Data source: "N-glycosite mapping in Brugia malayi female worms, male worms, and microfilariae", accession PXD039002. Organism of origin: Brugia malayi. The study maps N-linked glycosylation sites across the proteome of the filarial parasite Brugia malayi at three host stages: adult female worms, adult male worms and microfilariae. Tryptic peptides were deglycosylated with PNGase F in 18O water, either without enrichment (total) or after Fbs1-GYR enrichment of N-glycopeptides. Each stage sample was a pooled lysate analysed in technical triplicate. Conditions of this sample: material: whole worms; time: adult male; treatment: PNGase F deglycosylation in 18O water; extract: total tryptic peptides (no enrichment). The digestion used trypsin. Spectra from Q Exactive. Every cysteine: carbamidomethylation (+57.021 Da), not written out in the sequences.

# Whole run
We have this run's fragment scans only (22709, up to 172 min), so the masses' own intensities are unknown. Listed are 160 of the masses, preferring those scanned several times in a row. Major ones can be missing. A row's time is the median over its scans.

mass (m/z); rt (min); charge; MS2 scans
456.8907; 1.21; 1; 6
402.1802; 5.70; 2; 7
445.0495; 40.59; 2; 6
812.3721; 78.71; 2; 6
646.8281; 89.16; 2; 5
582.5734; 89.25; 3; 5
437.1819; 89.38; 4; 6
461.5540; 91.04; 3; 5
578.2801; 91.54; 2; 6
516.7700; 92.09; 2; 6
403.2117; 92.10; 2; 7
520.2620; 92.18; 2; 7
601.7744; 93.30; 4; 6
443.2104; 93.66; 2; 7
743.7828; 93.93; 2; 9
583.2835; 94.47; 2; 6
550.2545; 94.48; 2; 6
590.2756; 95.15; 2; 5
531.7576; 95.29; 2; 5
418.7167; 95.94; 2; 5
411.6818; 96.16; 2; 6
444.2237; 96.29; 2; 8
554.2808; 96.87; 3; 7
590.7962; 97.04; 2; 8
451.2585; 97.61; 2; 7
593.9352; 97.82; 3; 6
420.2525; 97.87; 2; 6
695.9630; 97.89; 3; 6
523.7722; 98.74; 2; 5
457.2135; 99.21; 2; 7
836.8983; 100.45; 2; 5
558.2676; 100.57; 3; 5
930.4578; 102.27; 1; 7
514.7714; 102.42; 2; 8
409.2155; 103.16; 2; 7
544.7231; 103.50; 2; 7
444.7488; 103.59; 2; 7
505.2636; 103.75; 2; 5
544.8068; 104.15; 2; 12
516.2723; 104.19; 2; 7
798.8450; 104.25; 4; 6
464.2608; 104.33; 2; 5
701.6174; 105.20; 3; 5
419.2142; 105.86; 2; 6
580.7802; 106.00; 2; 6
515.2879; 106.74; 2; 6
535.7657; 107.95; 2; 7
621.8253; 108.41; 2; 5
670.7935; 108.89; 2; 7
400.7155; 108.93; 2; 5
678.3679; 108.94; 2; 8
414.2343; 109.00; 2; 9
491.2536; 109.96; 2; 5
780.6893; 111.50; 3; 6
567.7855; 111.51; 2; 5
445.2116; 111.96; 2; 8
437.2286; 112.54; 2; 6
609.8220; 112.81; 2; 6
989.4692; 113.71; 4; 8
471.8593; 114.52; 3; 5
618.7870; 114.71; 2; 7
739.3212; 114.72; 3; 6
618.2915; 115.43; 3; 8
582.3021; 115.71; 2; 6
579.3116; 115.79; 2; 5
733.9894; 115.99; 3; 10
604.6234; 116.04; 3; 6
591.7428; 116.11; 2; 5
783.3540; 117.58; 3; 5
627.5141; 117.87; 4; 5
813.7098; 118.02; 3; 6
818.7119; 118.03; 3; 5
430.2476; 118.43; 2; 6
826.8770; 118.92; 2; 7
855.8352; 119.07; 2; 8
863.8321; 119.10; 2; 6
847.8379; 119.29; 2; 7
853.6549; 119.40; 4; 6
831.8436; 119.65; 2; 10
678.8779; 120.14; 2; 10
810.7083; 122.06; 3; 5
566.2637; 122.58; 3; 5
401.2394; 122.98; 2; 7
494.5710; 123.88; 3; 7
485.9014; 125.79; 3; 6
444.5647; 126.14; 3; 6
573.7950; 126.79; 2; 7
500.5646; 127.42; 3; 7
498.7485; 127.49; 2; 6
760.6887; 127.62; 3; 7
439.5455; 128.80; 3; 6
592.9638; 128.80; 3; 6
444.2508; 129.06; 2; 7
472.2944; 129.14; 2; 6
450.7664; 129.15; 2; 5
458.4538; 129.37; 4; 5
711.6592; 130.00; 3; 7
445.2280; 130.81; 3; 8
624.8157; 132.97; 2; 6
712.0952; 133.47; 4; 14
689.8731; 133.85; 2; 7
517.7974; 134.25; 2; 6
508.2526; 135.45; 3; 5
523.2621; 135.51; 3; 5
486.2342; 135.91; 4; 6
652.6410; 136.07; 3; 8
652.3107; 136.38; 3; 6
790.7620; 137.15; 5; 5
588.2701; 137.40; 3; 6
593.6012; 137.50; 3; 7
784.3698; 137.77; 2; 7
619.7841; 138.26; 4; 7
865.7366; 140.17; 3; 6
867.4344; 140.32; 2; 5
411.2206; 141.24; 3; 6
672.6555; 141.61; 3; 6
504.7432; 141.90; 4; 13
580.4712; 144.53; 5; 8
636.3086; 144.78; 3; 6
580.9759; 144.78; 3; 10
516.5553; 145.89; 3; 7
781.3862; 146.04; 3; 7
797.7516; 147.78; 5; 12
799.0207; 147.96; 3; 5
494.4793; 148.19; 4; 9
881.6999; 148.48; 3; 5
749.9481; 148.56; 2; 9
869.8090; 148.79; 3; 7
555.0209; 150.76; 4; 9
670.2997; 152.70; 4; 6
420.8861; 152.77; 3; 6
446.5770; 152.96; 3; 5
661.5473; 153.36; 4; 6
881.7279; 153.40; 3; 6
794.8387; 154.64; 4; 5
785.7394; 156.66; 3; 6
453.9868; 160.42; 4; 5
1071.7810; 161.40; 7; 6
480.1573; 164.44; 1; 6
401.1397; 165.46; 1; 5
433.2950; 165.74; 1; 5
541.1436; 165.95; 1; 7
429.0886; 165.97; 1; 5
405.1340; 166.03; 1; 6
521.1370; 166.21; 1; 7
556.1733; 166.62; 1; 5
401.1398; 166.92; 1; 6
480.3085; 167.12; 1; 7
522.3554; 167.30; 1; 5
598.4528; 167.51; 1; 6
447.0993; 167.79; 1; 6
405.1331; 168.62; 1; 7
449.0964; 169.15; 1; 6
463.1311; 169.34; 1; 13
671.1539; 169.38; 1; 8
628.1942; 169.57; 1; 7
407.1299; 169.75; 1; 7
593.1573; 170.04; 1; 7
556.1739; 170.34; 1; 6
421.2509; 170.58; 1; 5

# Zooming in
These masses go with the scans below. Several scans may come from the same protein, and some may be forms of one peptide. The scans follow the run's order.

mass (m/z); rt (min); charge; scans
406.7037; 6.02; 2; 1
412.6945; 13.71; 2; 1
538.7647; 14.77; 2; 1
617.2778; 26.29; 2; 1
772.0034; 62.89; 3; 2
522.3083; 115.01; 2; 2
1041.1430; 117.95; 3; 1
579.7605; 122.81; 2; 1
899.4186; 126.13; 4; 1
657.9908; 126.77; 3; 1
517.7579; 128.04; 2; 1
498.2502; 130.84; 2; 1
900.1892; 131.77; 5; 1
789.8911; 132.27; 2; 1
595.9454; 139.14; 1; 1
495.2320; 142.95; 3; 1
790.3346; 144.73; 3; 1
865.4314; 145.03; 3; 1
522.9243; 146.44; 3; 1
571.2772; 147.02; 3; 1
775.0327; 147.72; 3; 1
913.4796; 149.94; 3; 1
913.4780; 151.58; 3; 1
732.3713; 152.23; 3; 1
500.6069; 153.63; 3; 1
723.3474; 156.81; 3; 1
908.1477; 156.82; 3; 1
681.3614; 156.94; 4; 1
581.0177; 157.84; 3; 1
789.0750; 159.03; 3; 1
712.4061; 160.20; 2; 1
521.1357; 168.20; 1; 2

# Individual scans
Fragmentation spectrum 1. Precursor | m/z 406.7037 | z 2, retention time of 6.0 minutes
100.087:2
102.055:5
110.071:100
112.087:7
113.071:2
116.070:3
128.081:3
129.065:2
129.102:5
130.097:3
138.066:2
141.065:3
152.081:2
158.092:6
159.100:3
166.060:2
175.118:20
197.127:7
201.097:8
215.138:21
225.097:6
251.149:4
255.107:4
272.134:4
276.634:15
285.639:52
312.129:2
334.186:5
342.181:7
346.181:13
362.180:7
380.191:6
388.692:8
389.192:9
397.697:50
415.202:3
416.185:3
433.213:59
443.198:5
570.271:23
Best hit: ELHSGNR
How sure: high, 99%
Runners-up: none in contention
Source protein: TEP1-F (Bma-tep-1, A0A4E9FF11)
What each peak is:
y1 +R: 175.118
y3 +GN: 346.181
y4 +S: 433.213
y5 +H: 570.271
y5 2+: 285.639
y6 2+ +L: 342.181
b3 +ELH: 380.191
y1-NH3: 158.092
y2-NH3: 272.134
y4-H2O: 415.202
y4-NH3: 416.185
y5-H2O 2+: 276.634
b3-H2O: 362.180
a1: 102.055
a2: 215.138
prec-H2O 2+: 397.697
internal HS: 225.097
internal LH: 251.149
immonium H: 110.071
immonium R-NH3: 112.087

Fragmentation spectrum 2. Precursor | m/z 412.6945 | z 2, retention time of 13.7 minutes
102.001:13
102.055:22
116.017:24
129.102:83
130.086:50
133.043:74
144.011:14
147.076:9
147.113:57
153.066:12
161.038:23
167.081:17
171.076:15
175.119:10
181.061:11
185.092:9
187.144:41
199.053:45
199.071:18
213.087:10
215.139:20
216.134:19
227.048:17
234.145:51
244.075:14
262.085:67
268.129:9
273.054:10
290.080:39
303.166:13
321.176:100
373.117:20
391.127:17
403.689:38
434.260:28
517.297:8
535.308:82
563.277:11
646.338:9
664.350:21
Best hit: CETLSSK
How sure: high, 99%
Runners-up: none in contention
Source protein: TEP1-F (Bma-tep-1, A0A4E9FF11)
What each peak is:
y1 +K: 147.113
y2 +S: 234.145
y3 +S: 321.176
y4 +L: 434.260
y5 +T: 535.308
y6 +E: 664.350
b2 +CE: 290.080
b3 +T: 391.127
y1-H2O: 129.102
y1-NH3: 130.086
y2-H2O: 216.134
y3-H2O: 303.166
y5-H2O: 517.297
y6-H2O: 646.338
b3-H2O: 373.117
a1: 133.043
a2: 262.085
prec-H2O 2+: 403.689
internal TL-CO: 187.144
internal TL: 215.139
immonium E: 102.055

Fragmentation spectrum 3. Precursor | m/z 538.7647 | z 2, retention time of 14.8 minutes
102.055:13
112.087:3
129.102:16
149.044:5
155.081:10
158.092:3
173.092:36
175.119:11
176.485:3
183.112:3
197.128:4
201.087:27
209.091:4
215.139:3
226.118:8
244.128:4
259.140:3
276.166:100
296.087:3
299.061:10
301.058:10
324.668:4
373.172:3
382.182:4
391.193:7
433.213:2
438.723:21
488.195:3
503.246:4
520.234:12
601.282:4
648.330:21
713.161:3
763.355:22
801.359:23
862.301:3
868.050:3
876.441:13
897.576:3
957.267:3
Best hit: AELDKEDTR
How sure: high, 99%
Runners-up: none in contention
Source protein: TEP1-F (Bma-tep-1, A0A4E9FF11)
What each peak is:
y1 +R: 175.119
y2 +T: 276.166
y3 +D: 391.193
y4 +E: 520.234
y5 +K: 648.330
y5 2+: 324.668
y6 +D: 763.355
y6 2+: 382.182
y7 +L: 876.441
y7 2+: 438.723
y8 2+ +E: 503.246
b2 +AE: 201.087
b7: 801.359
y1-NH3: 158.092
y2-NH3: 259.140
y6-H2O 2+: 373.172
a2: 173.092
internal DK: 244.128
internal DKED: 488.195
immonium E: 102.055
immonium R-NH3: 112.087

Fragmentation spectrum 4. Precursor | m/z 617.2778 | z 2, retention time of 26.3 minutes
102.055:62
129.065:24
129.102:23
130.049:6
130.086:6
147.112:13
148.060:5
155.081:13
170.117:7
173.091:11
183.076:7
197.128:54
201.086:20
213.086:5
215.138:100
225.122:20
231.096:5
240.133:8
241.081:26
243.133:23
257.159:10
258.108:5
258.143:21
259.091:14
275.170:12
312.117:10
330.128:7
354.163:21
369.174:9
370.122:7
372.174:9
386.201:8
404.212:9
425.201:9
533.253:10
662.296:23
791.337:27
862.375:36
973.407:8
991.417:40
Best hit: EIEAEEEEQK
How sure: high, 99%
Runners-up: none in contention
Source protein: Bm7779 (Bm7779, A0A0H5RZ24)
What each peak is:
y1 +K: 147.112
y2 +Q: 275.170
y3 +E: 404.212
y4 +E: 533.253
y5 +E: 662.296
y6 +E: 791.337
y7 +A: 862.375
y8 +E: 991.417
b2 +EI: 243.133
b3 +E: 372.174
y1-H2O: 129.102
y1-NH3: 130.086
y2-H2O: 257.159
y2-NH3: 258.143
y3-H2O: 386.201
y8-H2O: 973.407
b2-H2O: 225.122
b3-H2O: 354.163
b4-H2O: 425.201
a1: 102.055
a2: 215.138
internal EA-CO: 173.091
internal EA-H2O: 183.076
internal EA: 201.086
internal EE-CO: 231.096
internal EE-H2O: 241.081
internal EQ: 258.108
internal EE: 259.091
internal EAE-H2O: 312.117
internal EAE: 330.128

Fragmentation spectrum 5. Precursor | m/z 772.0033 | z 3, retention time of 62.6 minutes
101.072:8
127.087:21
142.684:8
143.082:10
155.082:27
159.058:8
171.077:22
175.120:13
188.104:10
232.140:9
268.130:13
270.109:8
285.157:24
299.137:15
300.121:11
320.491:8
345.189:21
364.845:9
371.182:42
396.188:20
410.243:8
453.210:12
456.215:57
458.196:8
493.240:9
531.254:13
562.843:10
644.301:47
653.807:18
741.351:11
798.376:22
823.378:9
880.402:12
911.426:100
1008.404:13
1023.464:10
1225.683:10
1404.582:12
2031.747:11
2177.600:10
Best hit: none found

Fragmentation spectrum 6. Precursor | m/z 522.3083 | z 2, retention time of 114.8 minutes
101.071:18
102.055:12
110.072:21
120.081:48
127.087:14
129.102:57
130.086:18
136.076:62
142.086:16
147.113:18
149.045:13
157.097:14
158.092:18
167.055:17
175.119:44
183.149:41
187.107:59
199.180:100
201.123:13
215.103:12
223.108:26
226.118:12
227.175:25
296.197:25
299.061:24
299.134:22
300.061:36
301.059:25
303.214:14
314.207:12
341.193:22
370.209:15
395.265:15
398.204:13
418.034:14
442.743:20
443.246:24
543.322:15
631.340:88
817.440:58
Best hit: LISVPSGGVSK
How sure: fairly high, 90%
Runners-up: none in contention
Source protein: TEP1-F (Bma-tep-1, A0A4E9FF11)
What each peak is:
y1 +K: 147.113
y7: 631.340
y9 +SV: 817.440
b2 +LI: 227.175
b3 +S: 314.207
y1-H2O: 129.102
y1-NH3: 130.086
b3-H2O: 296.197
b4-H2O: 395.265
a2: 199.180
internal PSGG: 299.134
internal PSGGV: 398.204

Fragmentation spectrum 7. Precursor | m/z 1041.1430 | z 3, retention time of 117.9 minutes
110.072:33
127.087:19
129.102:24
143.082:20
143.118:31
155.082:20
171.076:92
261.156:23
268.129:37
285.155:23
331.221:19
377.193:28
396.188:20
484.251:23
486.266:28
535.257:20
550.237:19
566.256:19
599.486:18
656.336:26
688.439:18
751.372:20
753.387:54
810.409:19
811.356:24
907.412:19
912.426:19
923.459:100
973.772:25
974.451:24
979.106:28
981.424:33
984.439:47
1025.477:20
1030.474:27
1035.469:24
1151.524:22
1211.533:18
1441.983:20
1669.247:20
Best hit: no confident match

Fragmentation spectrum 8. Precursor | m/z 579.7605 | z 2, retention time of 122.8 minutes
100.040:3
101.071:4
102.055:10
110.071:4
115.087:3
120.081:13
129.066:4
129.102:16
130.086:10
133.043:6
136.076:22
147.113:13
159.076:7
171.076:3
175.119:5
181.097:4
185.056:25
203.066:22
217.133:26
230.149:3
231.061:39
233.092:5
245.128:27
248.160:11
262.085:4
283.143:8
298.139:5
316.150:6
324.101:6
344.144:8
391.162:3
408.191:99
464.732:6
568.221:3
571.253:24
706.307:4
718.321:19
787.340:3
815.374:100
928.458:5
Best hit: DDLPFYCTK
How sure: high, 99%
Runners-up: none in contention
Source protein: TEP1-F (Bma-tep-1, A0A4E9FF11)
What each peak is:
y1 +K: 147.113
y2 +T: 248.160
y3 +C: 408.191
y4 +Y: 571.253
y5 +F: 718.321
y6 +P: 815.374
y7 +L: 928.458
y7 2+: 464.732
b2 +DD: 231.061
b3 +L: 344.144
y1-H2O: 129.102
y1-NH3: 130.086
y2-H2O: 230.149
y3-NH3: 391.162
a2: 203.066
a3: 316.150
internal PF-CO: 217.133
internal PF: 245.128
internal CT: 262.085
internal YC: 324.101
internal PFYC: 568.221
immonium F: 120.081
immonium C(cam): 133.043
immonium Y: 136.076

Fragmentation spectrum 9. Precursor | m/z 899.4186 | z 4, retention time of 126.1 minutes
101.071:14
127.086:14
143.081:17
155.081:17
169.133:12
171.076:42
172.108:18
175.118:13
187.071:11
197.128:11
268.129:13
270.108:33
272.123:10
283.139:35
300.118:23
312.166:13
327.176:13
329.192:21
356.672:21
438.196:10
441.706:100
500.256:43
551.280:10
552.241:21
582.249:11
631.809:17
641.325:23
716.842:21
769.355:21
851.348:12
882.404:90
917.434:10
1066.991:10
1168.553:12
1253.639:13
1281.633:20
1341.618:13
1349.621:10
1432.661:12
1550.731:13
Best hit: unassigned

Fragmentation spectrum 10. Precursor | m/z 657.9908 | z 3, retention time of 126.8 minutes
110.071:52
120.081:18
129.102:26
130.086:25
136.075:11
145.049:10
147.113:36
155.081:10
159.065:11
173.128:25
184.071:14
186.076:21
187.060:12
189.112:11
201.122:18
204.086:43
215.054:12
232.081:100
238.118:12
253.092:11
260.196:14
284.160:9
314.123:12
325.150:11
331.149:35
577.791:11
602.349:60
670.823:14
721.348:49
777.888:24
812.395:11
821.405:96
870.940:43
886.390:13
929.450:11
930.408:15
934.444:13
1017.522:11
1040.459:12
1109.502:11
Best hit: NN[Deamidated]VSLTADHNTAEPGTSIK isolated at M+2
How sure: medium, 65%
Runners-up: N[Deamidated]NVSLTADHNTAEPGTSIK isolated at M+2 [very low, 20%]; something else [very low, 15%]
Source protein: TEP1-F (Bma-tep-1, A0A4E9FF11)
What each peak is (first sequence):
y1 +K: 147.113
y2 +I: 260.196
y6: 602.349
y10: 1017.522
y11 2+ +H: 577.791
y13 2+ +AD: 670.823
y14 2+ +T: 721.348
y15 2+ +L: 777.888
y16 2+ +S: 821.405
y17 2+ +V: 870.940
y1-H2O: 129.102
y1-NH3: 130.086
y16-H2O 2+: 812.395
internal PG: 155.081
internal SL-CO: 173.128
internal SL: 201.122
internal DH: 253.092
immonium H: 110.071

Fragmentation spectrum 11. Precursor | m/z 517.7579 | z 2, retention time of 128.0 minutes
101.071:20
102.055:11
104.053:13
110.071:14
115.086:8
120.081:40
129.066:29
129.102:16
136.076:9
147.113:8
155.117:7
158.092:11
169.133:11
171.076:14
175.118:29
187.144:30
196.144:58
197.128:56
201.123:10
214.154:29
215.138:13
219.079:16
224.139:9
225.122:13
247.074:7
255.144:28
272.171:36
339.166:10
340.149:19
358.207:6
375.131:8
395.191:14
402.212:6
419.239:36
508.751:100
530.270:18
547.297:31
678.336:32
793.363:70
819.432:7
Best hit: QIDMQFPR
How sure: high, 99%
Runners-up: none in contention
Source protein: TEP1-F (Bma-tep-1, A0A4E9FF11)
What each peak is:
y1 +R: 175.118
y2 +P: 272.171
y3 +F: 419.239
y4 +Q: 547.297
y5 +M: 678.336
y6 +D: 793.363
y1-NH3: 158.092
y2-NH3: 255.144
y3-NH3: 402.212
y4-NH3: 530.270
b2-H2O: 224.139
b2-NH3: 225.122
b3-H2O: 339.166
b3-NH3: 340.149
a1: 101.071
a2: 214.154
prec-H2O 2+: 508.751
internal DM-CO: 219.079
internal DM: 247.074
internal DMQ: 375.131
immonium M: 104.053
immonium F: 120.081

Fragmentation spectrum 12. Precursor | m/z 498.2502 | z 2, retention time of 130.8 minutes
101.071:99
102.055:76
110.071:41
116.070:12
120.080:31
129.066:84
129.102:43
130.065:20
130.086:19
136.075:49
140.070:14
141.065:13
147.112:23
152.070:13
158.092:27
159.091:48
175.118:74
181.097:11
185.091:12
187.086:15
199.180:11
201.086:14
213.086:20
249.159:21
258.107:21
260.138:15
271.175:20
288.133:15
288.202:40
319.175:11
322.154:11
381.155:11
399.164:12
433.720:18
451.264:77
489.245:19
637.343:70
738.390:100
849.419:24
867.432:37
Best hit: GAETWYLR
How sure: high, 99%
Runners-up: none in contention
Source protein: Bm8327 (Bm8327, A0A4E9FLS2)
What each peak is:
y1 +R: 175.118
y2 +L: 288.202
y3 +Y: 451.264
y4 +W: 637.343
y4 2+: 319.175
y5 +T: 738.390
y6 +E: 867.432
b2 +GA: 129.066
b3 +E: 258.107
y1-NH3: 158.092
y2-NH3: 271.175
y6-H2O: 849.419
a2: 101.071
prec-H2O 2+: 489.245
internal AE: 201.086
internal TW-CO: 260.138
internal TW: 288.133
immonium E: 102.055
immonium Y: 136.075
immonium W: 159.091

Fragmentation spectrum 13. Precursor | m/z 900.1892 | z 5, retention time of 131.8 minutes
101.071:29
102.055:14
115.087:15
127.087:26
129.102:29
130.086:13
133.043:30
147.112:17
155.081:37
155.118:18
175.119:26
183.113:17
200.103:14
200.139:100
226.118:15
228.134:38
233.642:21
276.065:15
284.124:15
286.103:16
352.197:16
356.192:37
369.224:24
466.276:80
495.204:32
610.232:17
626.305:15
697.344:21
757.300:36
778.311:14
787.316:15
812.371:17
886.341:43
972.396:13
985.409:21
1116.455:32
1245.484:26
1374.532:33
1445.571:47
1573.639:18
Best hit: unassigned
Some peaks fit a peptide that may have been co-isolated: NIQAEEMVEFDCGMK (2+), giving y1 147.112, b2 228.134, b3 356.192, y4 495.204, y5 610.232, y6 757.300, y7 886.341, y8 985.409, y9 1116.455, y11 1374.532, y12 1445.571, y13 1573.639

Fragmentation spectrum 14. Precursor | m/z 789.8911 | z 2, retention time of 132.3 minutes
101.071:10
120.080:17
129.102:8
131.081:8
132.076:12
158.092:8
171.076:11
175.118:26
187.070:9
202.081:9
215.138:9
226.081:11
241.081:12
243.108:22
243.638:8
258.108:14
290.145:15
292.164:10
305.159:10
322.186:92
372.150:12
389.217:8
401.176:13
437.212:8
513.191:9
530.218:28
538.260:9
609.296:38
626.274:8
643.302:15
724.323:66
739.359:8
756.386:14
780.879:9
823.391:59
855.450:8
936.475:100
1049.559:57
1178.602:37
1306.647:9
Best hit: ASNQEILVDATDFR
How sure: high, 99%
Runners-up: none in contention
Source protein: TEP1-F (Bma-tep-1, A0A4E9FF11)
What each peak is:
y1 +R: 175.118
y2 +F: 322.186
y3 +D: 437.212
y4 +T: 538.260
y5 +A: 609.296
y6 +D: 724.323
y7 +V: 823.391
y8 +L: 936.475
y9 +I: 1049.559
y10 +E: 1178.602
y11 +Q: 1306.647
b4: 401.176
b5 +E: 530.218
b6 +I: 643.302
b7 +L: 756.386
b8 +V: 855.450
y1-NH3: 158.092
y2-NH3: 305.159
b5-NH3: 513.191
b6-NH3: 626.274
b7-NH3: 739.359
a2: 131.081
prec-H2O 2+: 780.879
internal DA: 187.070
internal SN: 202.081
internal NQ: 243.108
internal QE: 258.108
internal NQE: 372.150
immonium Q: 101.071
immonium F: 120.080

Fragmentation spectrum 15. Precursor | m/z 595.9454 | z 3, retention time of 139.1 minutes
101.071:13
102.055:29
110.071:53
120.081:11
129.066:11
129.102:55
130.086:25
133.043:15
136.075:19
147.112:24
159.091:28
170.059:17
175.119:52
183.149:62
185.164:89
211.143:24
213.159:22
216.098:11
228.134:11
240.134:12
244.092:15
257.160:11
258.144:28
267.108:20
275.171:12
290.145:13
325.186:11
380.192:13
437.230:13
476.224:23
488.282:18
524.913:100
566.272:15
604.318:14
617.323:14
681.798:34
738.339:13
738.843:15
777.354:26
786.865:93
Best hit: WLHEIDTNCENVQK
How sure: high, 99%
Runners-up: none in contention
Source protein: Ras-related protein Rab-35 (bma-rab-35, A0A0K0JNU4)
What each peak is:
y1 +K: 147.112
y2 +Q: 275.171
y4 +NV: 488.282
y5 +E: 617.323
y6 +C: 777.354
b3 +WLH: 437.230
b4 +E: 566.272
y1-H2O: 129.102
y1-NH3: 130.086
y2-H2O: 257.160
y2-NH3: 258.144
internal LHE: 380.192
immonium Q: 101.071
immonium E: 102.055
immonium H: 110.071
immonium C(cam): 133.043
immonium W: 159.091

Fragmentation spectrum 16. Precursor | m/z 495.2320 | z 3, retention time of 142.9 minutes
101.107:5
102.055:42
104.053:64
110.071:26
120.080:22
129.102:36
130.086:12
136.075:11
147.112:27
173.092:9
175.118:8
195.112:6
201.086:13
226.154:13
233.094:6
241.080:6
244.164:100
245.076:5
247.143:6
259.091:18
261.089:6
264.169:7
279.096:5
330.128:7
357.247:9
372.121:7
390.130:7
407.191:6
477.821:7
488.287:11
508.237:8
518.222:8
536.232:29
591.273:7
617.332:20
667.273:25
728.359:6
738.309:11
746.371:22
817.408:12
Best hit: KYDEMAEEMLPK
How sure: high, 99%
Runners-up: none in contention
Source protein: Bm9715, isoform a (Bm9715, A0A0J9XSZ6)
What each peak is:
y1 +K: 147.112
y2 +P: 244.164
y3 +L: 357.247
y4 +M: 488.287
y5 +E: 617.332
y6 +E: 746.371
y7 +A: 817.408
b3 +KYD: 407.191
b4 +E: 536.232
b5 +M: 667.273
b6 +A: 738.309
y1-H2O: 129.102
y1-NH3: 130.086
y2-H2O: 226.154
y6-H2O: 728.359
b4-H2O: 518.222
a1: 101.107
a2: 264.169
a4: 508.237
internal AE-CO: 173.092
internal AE: 201.086
internal EM-CO: 233.094
internal EE-H2O: 241.080
internal DE: 245.076
internal EE: 259.091
internal EM: 261.089
internal YD: 279.096
internal AEE: 330.128
internal EEM-H2O: 372.121
internal EEM: 390.130
immonium E: 102.055
immonium M: 104.053
immonium Y: 136.075

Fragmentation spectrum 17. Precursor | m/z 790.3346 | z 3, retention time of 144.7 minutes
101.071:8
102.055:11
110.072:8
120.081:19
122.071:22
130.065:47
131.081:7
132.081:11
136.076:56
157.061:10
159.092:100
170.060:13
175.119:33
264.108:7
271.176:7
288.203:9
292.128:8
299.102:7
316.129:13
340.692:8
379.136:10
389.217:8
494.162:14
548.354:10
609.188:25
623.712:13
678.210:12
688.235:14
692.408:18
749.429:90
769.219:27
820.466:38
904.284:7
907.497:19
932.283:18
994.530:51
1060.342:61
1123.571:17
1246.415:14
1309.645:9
Best hit: not identified

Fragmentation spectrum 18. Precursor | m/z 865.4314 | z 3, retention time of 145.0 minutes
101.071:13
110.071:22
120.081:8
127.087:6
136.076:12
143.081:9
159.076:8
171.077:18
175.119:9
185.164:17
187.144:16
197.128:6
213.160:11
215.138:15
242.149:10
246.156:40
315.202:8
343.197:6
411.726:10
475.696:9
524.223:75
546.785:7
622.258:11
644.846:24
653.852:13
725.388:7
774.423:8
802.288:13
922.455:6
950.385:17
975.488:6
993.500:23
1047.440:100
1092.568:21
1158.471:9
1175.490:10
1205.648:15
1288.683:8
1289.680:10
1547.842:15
Best hit: IVDLDAHGTAVITLQPPNN[Deamidated]CTDAR isolated at M+2
How sure: medium, 65%
Runners-up: IVDLDAHGTAVITLQPPN[Deamidated]NCTDAR isolated at M+2 [very low, 25%]
Source protein: TEP1-F (Bma-tep-1, A0A4E9FF11)
What each peak is (first sequence):
y1 +R: 175.119
y2 +A: 246.156
y5 +CTD: 622.258
b2 +IV: 213.160
b9: 922.455
b10 +A: 993.500
b11 +V: 1092.568
b11 2+: 546.785
b12 +I: 1205.648
b13 2+ +T: 653.852
b15 +LQ: 1547.842
b15 2+: 774.423
b10-H2O: 975.488
b13-H2O: 1288.683
b13-H2O 2+: 644.846
a2: 185.164
internal TLQ: 343.197
immonium Q: 101.071
immonium H: 110.071
b13-H2O isotope: 1289.680

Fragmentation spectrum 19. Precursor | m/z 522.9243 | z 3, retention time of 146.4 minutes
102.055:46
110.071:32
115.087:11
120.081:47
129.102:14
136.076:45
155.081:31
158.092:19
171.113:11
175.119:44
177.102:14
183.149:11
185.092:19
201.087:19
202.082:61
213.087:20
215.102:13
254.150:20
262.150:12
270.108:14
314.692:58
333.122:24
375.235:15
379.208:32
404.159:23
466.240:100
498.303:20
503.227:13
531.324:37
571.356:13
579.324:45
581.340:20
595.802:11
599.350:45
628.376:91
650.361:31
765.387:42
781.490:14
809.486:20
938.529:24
Best hit: SNMAVAEVDALSGFR
How sure: high, 99%
Runners-up: none in contention
Source protein: TEP1-F (Bma-tep-1, A0A4E9FF11)
What each peak is:
y1 +R: 175.119
y3 +GF: 379.208
y4 +S: 466.240
y5 +L: 579.324
y6 +A: 650.361
y7 +D: 765.387
b2 +SN: 202.082
b3 +M: 333.122
b4 +A: 404.159
b5 +V: 503.227
y1-NH3: 158.092
internal AV: 171.113
internal AE: 201.087
internal VD: 215.102
immonium E: 102.055
immonium F: 120.081
Looks chimeric with: RIVETPLEPGVISR (3+), giving y2 262.150, y3 375.235, b4 498.303, y5 531.324, b5 599.350, y6 628.376, b7 809.486, b8 938.529

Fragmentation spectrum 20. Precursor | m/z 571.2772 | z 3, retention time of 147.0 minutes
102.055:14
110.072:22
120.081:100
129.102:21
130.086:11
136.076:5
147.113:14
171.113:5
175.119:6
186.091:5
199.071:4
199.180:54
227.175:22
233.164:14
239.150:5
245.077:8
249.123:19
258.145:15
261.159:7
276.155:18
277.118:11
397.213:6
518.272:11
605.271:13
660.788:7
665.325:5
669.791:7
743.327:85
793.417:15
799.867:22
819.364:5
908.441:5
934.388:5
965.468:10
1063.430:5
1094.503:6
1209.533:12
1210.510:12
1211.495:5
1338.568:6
Best hit: ILFEDEGDVRFDEK
How sure: high, 99%
Runners-up: none in contention
Source protein: TEP1-F (Bma-tep-1, A0A4E9FF11)
What each peak is:
y1 +K: 147.113
y2 +E: 276.155
y6: 793.417
y6 2+: 397.213
y7 +D: 908.441
y8 +G: 965.468
y9 +E: 1094.503
y10 +D: 1209.533
y10 2+: 605.271
y11 +E: 1338.568
y11 2+: 669.791
y12 2+ +F: 743.327
y13 2+ +L: 799.867
b2 +IL: 227.175
y1-H2O: 129.102
y1-NH3: 130.086
y2-H2O: 258.145
y11-H2O 2+: 660.788
a2: 199.180
internal LF-CO: 233.164
internal ED: 245.077
internal FE-CO: 249.123
internal LF: 261.159
internal FE: 277.118
internal DVRF: 518.272
immonium E: 102.055
immonium F: 120.081

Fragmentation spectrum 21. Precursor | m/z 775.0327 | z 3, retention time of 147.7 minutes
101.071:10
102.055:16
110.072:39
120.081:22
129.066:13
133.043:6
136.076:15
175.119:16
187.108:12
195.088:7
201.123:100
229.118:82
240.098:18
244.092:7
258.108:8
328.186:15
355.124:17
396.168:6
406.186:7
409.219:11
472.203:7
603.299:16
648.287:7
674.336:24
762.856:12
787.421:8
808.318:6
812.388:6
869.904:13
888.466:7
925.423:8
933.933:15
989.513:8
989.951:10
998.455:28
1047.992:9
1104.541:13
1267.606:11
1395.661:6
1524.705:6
Best hit: DLVEQDVEQYDTTIAGHSFR
How sure: high, 99%
Runners-up: none in contention
Source protein: TEP1-F (Bma-tep-1, A0A4E9FF11)
What each peak is:
y1 +R: 175.119
y3 +SF: 409.219
y5 +GH: 603.299
y6 +A: 674.336
y7 +I: 787.421
y8 +T: 888.466
y9 +T: 989.513
y10 +D: 1104.541
y11 +Y: 1267.606
y12 +Q: 1395.661
y13 +E: 1524.705
y13 2+: 762.856
y14 2+ +V: 812.388
y15 2+ +D: 869.904
y16 2+ +Q: 933.933
y17 2+ +E: 998.455
y18 2+ +V: 1047.992
b2 +DL: 229.118
b3 +V: 328.186
y16-NH3 2+: 925.423
a2: 201.123
internal AG: 129.066
internal GH: 195.088
internal EQ-H2O: 240.098
internal QD: 244.092
internal EQ: 258.108
internal VEQD: 472.203
immonium Q: 101.071
immonium E: 102.055
immonium H: 110.072
immonium F: 120.081
immonium Y: 136.076

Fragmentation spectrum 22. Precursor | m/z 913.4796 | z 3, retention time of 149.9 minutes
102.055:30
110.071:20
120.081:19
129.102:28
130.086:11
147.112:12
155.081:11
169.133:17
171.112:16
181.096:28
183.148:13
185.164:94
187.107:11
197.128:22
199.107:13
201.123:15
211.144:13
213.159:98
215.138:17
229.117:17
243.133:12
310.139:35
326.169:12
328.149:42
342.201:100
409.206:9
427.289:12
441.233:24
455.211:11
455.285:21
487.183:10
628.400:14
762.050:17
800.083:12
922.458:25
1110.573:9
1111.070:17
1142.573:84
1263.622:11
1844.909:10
Best hit: IVEIPTEIPVEEMPM[Oxidation]EEKPIVTAK
How sure: low, 45%
Runners-up: IVEIPTEIPVEEM[Oxidation]PMEEKPIVTAK [low, 40%]
Too few site-determining ions to place the modification firmly.
Source protein: Bm8240 (Bm8240, A0A1I9G8U9)
What each peak is (first sequence):
y1 +K: 147.112
y6: 628.400
y16 2+: 922.458
y20 2+: 1142.573
b2 +IV: 213.159
b3 +E: 342.201
b4 +I: 455.285
y1-H2O: 129.102
y1-NH3: 130.086
y2-NH3: 201.123
y20-CH4SO 2+: 1110.573
a2: 185.164
a4: 427.289
internal PV-CO: 169.133
internal PT-CO: 171.112
internal PT-H2O: 181.096
internal IP-CO: 183.148
internal PV: 197.128
internal PT: 199.107
internal IP: 211.144
internal EI-CO: 215.138
internal VE: 229.117
internal EI: 243.133
internal PTE-H2O: 310.139
internal PVE: 326.169
internal PTE: 328.149
internal EIPT: 441.233
internal PVEE: 455.211
internal EEMP: 487.183
immonium E: 102.055
y20-CH4SO 2+ isotope: 1111.070

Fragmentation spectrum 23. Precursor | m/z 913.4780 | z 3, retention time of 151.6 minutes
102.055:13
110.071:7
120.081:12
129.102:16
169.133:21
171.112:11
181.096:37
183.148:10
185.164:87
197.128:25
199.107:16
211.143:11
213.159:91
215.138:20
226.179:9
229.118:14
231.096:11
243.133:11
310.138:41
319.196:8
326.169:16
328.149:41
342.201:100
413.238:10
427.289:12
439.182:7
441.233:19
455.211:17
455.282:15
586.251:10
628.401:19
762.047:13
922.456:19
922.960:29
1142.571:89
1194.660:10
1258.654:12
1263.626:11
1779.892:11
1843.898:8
Best hit: IVEIPTEIPVEEMPM[Oxidation]EEKPIVTAK
How sure: medium, 80%
Runners-up: IVEIPTEIPVEEM[Oxidation]PMEEKPIVTAK [very low, 10%]
Too few site-determining ions to place the modification firmly.
Source protein: Bm8240 (Bm8240, A0A1I9G8U9)
What each peak is (first sequence):
y3 +TAK: 319.196
y6 +PIV: 628.401
y11: 1258.654
y16: 1843.898
y16 2+: 922.456
y20 2+: 1142.571
y22 2+ +EI: 1263.626
b2 +IV: 213.159
b3 +E: 342.201
b4 +I: 455.282
y1-H2O: 129.102
y11-CH4SO: 1194.660
a2: 185.164
a4: 427.289
internal PV-CO: 169.133
internal PT-CO: 171.112
internal PT-H2O: 181.096
internal IP-CO: 183.148
internal PV: 197.128
internal PT: 199.107
internal IP: 211.143
internal EI-CO: 215.138
internal VE: 229.118
internal TE: 231.096
internal EI: 243.133
internal PTE-H2O: 310.138
internal PVE: 326.169
internal PTE: 328.149
internal EIPT: 441.233
internal PVEE: 455.211
internal PVEEM: 586.251
immonium E: 102.055
y16 2+ isotope: 922.960

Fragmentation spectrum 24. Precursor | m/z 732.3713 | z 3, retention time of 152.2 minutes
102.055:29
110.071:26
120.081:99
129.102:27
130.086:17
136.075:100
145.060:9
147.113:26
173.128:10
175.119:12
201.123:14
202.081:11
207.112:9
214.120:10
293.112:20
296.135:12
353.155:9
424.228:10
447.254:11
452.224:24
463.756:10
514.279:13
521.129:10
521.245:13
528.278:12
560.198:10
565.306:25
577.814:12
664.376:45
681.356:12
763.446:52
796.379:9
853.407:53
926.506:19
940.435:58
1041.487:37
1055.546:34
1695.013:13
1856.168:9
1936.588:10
Best hit: GTHGVIVVYEVTSGDSFSNVK
How sure: high, 99%
Runners-up: none in contention
Source protein: Ras-related protein Rab-35 (bma-rab-35, A0A0K0JNU4)
What each peak is:
y1 +K: 147.113
y4 +SNV: 447.254
y6 +SF: 681.356
y7 +D: 796.379
y8 +G: 853.407
y9 +S: 940.435
y10 +T: 1041.487
y10 2+: 521.245
b3 +GTH: 296.135
b4 +G: 353.155
b5 +V: 452.224
b6 +I: 565.306
b7 +V: 664.376
b8 +V: 763.446
b9 +Y: 926.506
b9 2+: 463.756
b10 +E: 1055.546
b10 2+: 528.278
b11 2+ +V: 577.814
y1-H2O: 129.102
y1-NH3: 130.086
a5: 424.228
internal SG: 145.060
internal VT-CO: 173.128
internal VT: 201.123
internal SN: 202.081
internal NV: 214.120
internal YE: 293.112
immonium E: 102.055
immonium H: 110.071
immonium F: 120.081
immonium Y: 136.075

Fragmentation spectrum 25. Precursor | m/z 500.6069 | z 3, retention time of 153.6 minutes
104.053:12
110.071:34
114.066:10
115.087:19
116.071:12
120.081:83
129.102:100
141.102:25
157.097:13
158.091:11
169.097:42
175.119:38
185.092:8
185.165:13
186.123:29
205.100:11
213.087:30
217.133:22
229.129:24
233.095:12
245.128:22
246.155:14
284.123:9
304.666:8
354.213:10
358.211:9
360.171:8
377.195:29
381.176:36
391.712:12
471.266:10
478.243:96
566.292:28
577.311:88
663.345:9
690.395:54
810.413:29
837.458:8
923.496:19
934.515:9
Best hit: GKPAPDPFLVTMAR
How sure: high, 99%
Runners-up: none in contention
Source protein: Bm9715, isoform a (Bm9715, A0A0J9XSZ6)
What each peak is:
y1 +R: 175.119
y2 +A: 246.155
y3 +M: 377.195
y4 +T: 478.243
y5 +V: 577.311
y6 +L: 690.395
y7 +F: 837.458
y8 +P: 934.515
b2 +GK: 186.123
b4 +PA: 354.213
b6 +PD: 566.292
b7 +P: 663.345
b8 +F: 810.413
b9 +L: 923.496
y1-NH3: 158.091
y2-NH3: 229.129
y3-NH3: 360.171
b2-NH3: 169.097
b5-H2O 2+: 217.133
internal PD-CO: 185.092
internal TM-CO: 205.100
internal PD: 213.087
internal TM: 233.095
internal PF: 245.128
internal APD: 284.123
internal PFL: 358.211
internal PAPD: 381.176
immonium M: 104.053
immonium F: 120.081

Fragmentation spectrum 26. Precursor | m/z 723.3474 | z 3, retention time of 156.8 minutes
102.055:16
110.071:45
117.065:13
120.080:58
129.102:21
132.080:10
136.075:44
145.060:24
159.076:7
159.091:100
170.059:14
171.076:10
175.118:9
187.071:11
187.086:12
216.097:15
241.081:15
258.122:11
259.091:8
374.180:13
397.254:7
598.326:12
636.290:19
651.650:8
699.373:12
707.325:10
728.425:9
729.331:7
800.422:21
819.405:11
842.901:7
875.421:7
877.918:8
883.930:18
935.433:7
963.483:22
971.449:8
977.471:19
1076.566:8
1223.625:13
Best hit: SGAWEEEGVFLYTTSNHIK
How sure: high, 99%
Runners-up: none in contention
Source protein: Coatomer subunit alpha (bma-copa-1, A0A0H5S3R0)
What each peak is:
y3 +HIK: 397.254
y5 +SN: 598.326
y6 +T: 699.373
y7 +T: 800.422
y8 +Y: 963.483
y9 +L: 1076.566
y10 +F: 1223.625
y14 2+: 819.405
y15 2+ +E: 883.930
y16 3+ +W: 651.650
b2 +SG: 145.060
b3 +A: 216.097
y1-H2O: 129.102
y15-NH3 2+: 875.421
a2: 117.065
internal EG-CO: 159.076
internal EG: 187.071
internal EE-H2O: 241.081
internal AW: 258.122
internal EE: 259.091
immonium E: 102.055
immonium H: 110.071
immonium F: 120.080
immonium Y: 136.075
immonium W: 159.091

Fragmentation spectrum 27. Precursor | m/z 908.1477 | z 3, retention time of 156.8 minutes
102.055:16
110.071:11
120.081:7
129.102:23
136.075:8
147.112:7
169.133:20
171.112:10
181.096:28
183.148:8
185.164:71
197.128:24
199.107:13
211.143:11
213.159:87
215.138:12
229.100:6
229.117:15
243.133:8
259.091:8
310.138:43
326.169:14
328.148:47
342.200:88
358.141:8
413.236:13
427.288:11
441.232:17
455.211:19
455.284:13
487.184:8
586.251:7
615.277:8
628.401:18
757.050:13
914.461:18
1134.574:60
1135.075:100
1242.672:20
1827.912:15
Best hit: IVEIPTEIPVEEMPMEEKPIVTAK
How sure: fairly high, 90%
Runners-up: none in contention
Source protein: Bm8240 (Bm8240, A0A1I9G8U9)
What each peak is:
y1 +K: 147.112
y6: 628.401
y11: 1242.672
y16: 1827.912
y16 2+: 914.461
y20 2+: 1134.574
b2 +IV: 213.159
b3 +E: 342.200
b4 +I: 455.284
y1-H2O: 129.102
a2: 185.164
a4: 427.288
internal PV-CO: 169.133
internal PT-CO: 171.112
internal PT-H2O: 181.096
internal IP-CO: 183.148
internal PV: 197.128
internal PT: 199.107
internal IP: 211.143
internal EI-CO: 215.138
internal MP: 229.100
internal VE: 229.117
internal EI: 243.133
internal EE: 259.091
internal PTE-H2O: 310.138
internal PVE: 326.169
internal PTE: 328.148
internal EMP: 358.141
internal EIPT: 441.232
internal PVEE: 455.211
internal EEMP: 487.184
internal PVEEM: 586.251
internal PMEEK: 615.277
immonium E: 102.055
y20 2+ isotope: 1135.075

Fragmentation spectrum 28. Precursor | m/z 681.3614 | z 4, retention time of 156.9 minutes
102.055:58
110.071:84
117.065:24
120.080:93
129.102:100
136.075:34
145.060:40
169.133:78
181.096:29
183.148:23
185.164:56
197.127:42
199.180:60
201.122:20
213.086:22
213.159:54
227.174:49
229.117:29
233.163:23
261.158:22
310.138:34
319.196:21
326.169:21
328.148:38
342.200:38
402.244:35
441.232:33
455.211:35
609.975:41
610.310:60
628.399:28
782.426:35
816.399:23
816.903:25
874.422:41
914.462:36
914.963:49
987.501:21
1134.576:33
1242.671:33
Same neutral mass as scan 27, at another charge and at about the same time. Recurring here: that scan's b2, b3, y6, y11, y16 2+ and y20 2+.
Best hit: IVEIPTEIPVEEMPMEEKPIVTAK
How sure: fairly high, 90%
Runners-up: none in contention
Source protein: Bm8240 (Bm8240, A0A1I9G8U9)
What each peak is:
y3 +TAK: 319.196
y6 +PIV: 628.399
y11: 1242.671
y14 2+ +EEM: 816.399
y16 2+ +PV: 914.462
y16 3+: 609.975
y20 2+: 1134.576
b2 +IV: 213.159
b3 +E: 342.200
b7: 782.426
y1-H2O: 129.102
y2-NH3: 201.122
a2: 185.164
internal PTE-H2O: 310.138
internal PVE: 326.169
internal PTE: 328.148
internal EIPT: 441.232
internal PVEE: 455.211
immonium E: 102.055
y16 3+ isotope: 610.310
y14 2+ isotope: 816.903
y16 2+ isotope: 914.963

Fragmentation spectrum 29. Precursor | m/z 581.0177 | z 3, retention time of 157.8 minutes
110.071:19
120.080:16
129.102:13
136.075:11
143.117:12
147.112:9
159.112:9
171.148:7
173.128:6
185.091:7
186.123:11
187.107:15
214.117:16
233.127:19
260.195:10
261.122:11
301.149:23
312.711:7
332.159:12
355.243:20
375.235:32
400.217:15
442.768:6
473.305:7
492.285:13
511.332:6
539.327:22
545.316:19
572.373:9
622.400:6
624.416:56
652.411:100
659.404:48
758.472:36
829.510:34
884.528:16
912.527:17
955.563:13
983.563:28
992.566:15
Best hit: VVRPSLPYAVSVNVLK
How sure: high, 99%
Runners-up: none in contention
Source protein: TEP1-F (Bma-tep-1, A0A4E9FF11)
What each peak is:
y1 +K: 147.112
y2 +L: 260.195
y4 +NV: 473.305
y5 +V: 572.373
y6 +S: 659.404
y7 +V: 758.472
y8 +A: 829.510
y9 +Y: 992.566
y10 2+ +P: 545.316
b3 +VVR: 355.243
b5 +PS: 539.327
b6 +L: 652.411
b7 2+ +P: 375.235
b8 +Y: 912.527
b9 +A: 983.563
b9 2+: 492.285
y1-H2O: 129.102
a2: 171.148
a5: 511.332
a6: 624.416
a8: 884.528
a9: 955.563
internal VS-CO: 159.112
internal PS: 185.091
internal VN-CO: 186.123
internal VS: 187.107
internal VN: 214.117
internal PY-CO: 233.127
internal PY: 261.122
internal SVN: 301.149
internal PYA: 332.159
internal VSVN: 400.217
immonium Y: 136.075

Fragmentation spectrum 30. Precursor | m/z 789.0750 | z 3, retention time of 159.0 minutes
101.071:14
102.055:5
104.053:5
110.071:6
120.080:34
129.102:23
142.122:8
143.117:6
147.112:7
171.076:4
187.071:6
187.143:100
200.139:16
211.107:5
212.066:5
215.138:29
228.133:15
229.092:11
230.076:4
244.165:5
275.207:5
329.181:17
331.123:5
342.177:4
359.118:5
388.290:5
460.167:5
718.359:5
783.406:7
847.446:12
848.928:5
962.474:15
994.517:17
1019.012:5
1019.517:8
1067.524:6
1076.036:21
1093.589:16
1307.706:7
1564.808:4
Best hit: TINLNNMGEATIVFTNDELKK
How sure: high, 99%
Runners-up: none in contention
Source protein: TEP1-F (Bma-tep-1, A0A4E9FF11)
What each peak is:
y1 +K: 147.112
y2 +K: 275.207
y3 +L: 388.290
y7: 847.446
y8 +F: 994.517
y9 +V: 1093.589
y11 +TI: 1307.706
y14 +GEA: 1564.808
y17 2+ +NNM: 962.474
y18 2+ +L: 1019.012
y19 2+ +N: 1076.036
b2 +TI: 215.138
b3 +N: 329.181
y1-H2O: 129.102
y19-NH3 2+: 1067.524
a2: 187.143
internal GE: 187.071
internal IN-CO: 200.139
internal IN: 228.133
internal NN: 229.092
internal ND: 230.076
internal TND: 331.123
internal NLN: 342.177
internal NDE: 359.118
internal TNDE: 460.167
immonium E: 102.055
immonium M: 104.053
immonium F: 120.080
y18 2+ isotope: 1019.517

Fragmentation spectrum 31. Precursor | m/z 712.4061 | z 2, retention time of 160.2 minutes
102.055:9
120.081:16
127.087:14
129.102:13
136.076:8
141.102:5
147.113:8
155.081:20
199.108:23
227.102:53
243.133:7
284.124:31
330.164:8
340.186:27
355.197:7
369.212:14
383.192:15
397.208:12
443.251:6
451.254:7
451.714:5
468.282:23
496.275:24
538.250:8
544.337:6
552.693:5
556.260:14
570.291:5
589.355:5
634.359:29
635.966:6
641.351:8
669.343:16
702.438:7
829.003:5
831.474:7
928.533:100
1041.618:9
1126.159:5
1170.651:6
Best hit: VGPEIPELSELLK
How sure: high, 99%
Runners-up: none in contention
Source protein: Lipid-binding serum glycoprotein C-terminal domain-containing protein (Bm17656, A0A4E9FIZ3)
What each peak is:
y1 +K: 147.113
y5: 589.355
y6 +L: 702.438
y7 +E: 831.474
y8 +P: 928.533
y9 +I: 1041.618
y10 +E: 1170.651
y11 2+ +P: 634.359
b4: 383.192
b5 +I: 496.275
a2: 129.102
a4: 355.197
a5: 468.282
internal GPE: 284.124
internal ELS: 330.164
internal PEI: 340.186
internal GPEI: 397.208
internal LSEL: 443.251
internal PELSE: 556.260
internal PELSEL: 669.343
immonium E: 102.055

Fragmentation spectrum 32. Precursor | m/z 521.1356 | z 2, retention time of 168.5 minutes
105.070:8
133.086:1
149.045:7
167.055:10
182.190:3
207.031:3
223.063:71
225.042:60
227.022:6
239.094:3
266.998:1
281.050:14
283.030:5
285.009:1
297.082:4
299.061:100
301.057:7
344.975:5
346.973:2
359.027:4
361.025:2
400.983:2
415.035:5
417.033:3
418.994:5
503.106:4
Best hit: unidentified

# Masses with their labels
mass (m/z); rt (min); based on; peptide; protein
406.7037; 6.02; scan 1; ELHSGNR; Bma-tep-1
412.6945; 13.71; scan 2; CETLSSK; Bma-tep-1
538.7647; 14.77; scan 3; AELDKEDTR; Bma-tep-1
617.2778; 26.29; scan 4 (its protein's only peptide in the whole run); EIEAEEEEQK; Bm7779 (A0A0H5RZ24) (rests on one peptide)
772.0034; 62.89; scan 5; unassigned; -
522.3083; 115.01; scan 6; LISVPSGGVSK; Bma-tep-1
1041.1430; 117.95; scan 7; unassigned; -
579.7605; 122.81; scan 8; DDLPFYCTK; Bma-tep-1
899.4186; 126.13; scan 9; unassigned; -
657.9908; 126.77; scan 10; NN[Deamidated]VSLTADHNTAEPGTSIK isolated at M+2 (uncertain); Bma-tep-1
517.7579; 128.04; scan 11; QIDMQFPR; Bma-tep-1
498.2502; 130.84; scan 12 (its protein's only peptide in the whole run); GAETWYLR; Bm8327 (A0A4E9FLS2) (rests on one peptide)
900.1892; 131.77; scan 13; unassigned; -
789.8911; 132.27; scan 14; ASNQEILVDATDFR; Bma-tep-1
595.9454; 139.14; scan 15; WLHEIDTNCENVQK; bma-rab-35
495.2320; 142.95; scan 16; KYDEMAEEMLPK; Bm9715, isoform a (A0A0J9XSZ6)
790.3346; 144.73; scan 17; unassigned; -
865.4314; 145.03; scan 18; IVDLDAHGTAVITLQPPNN[Deamidated]CTDAR isolated at M+2 (uncertain); Bma-tep-1
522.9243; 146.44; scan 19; SNMAVAEVDALSGFR; Bma-tep-1
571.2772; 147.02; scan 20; ILFEDEGDVRFDEK; Bma-tep-1
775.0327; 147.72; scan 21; DLVEQDVEQYDTTIAGHSFR; Bma-tep-1
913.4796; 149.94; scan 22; IVEIPTEIPVEEMPM[Oxidation]EEKPIVTAK (site uncertain); Bm8240 (A0A1I9G8U9)
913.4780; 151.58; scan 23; IVEIPTEIPVEEMPM[Oxidation]EEKPIVTAK (site uncertain); Bm8240 (A0A1I9G8U9)
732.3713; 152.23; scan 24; GTHGVIVVYEVTSGDSFSNVK; bma-rab-35
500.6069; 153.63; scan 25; GKPAPDPFLVTMAR; Bm9715, isoform a (A0A0J9XSZ6)
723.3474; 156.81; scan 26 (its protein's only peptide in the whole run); SGAWEEEGVFLYTTSNHIK; bma-copa-1 (rests on one peptide)
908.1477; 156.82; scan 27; IVEIPTEIPVEEMPMEEKPIVTAK; Bm8240 (A0A1I9G8U9)
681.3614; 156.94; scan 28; IVEIPTEIPVEEMPMEEKPIVTAK; Bm8240 (A0A1I9G8U9)
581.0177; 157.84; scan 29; VVRPSLPYAVSVNVLK; Bma-tep-1
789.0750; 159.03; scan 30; TINLNNMGEATIVFTNDELKK; Bma-tep-1
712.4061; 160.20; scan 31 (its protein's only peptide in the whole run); VGPEIPELSELLK; Lipid-binding serum glycoprotein C-terminal domain-containing protein (A0A4E9FIZ3) (rests on one peptide)
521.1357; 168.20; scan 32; unassigned; -

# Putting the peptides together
- Scans 1, 2, 3, 6, 8, 10, 11, 14, 18, 19, 20, 21, 29 and 30: 14 peptides of TEP1-F (Bma-tep-1, A0A4E9FF11). These scans cover residues 51-66, 124-144, 316-336, 440-463, 573-586, 593-611, 643-662, 917-927, 991-998, 1380-1388, 1392-1398, 1414-1428 and 1446-1454 of its 1530 residues.
- Scans 15 and 24: 2 peptides of Ras-related protein Rab-35 (bma-rab-35, A0A0K0JNU4). These scans cover residues 85-105 and 107-120 of its 209 residues.
- Scans 16 and 25: 2 peptides of Bm9715, isoform a (Bm9715, A0A0J9XSZ6). These scans cover residues 97-108 and 169-182 of its 258 residues.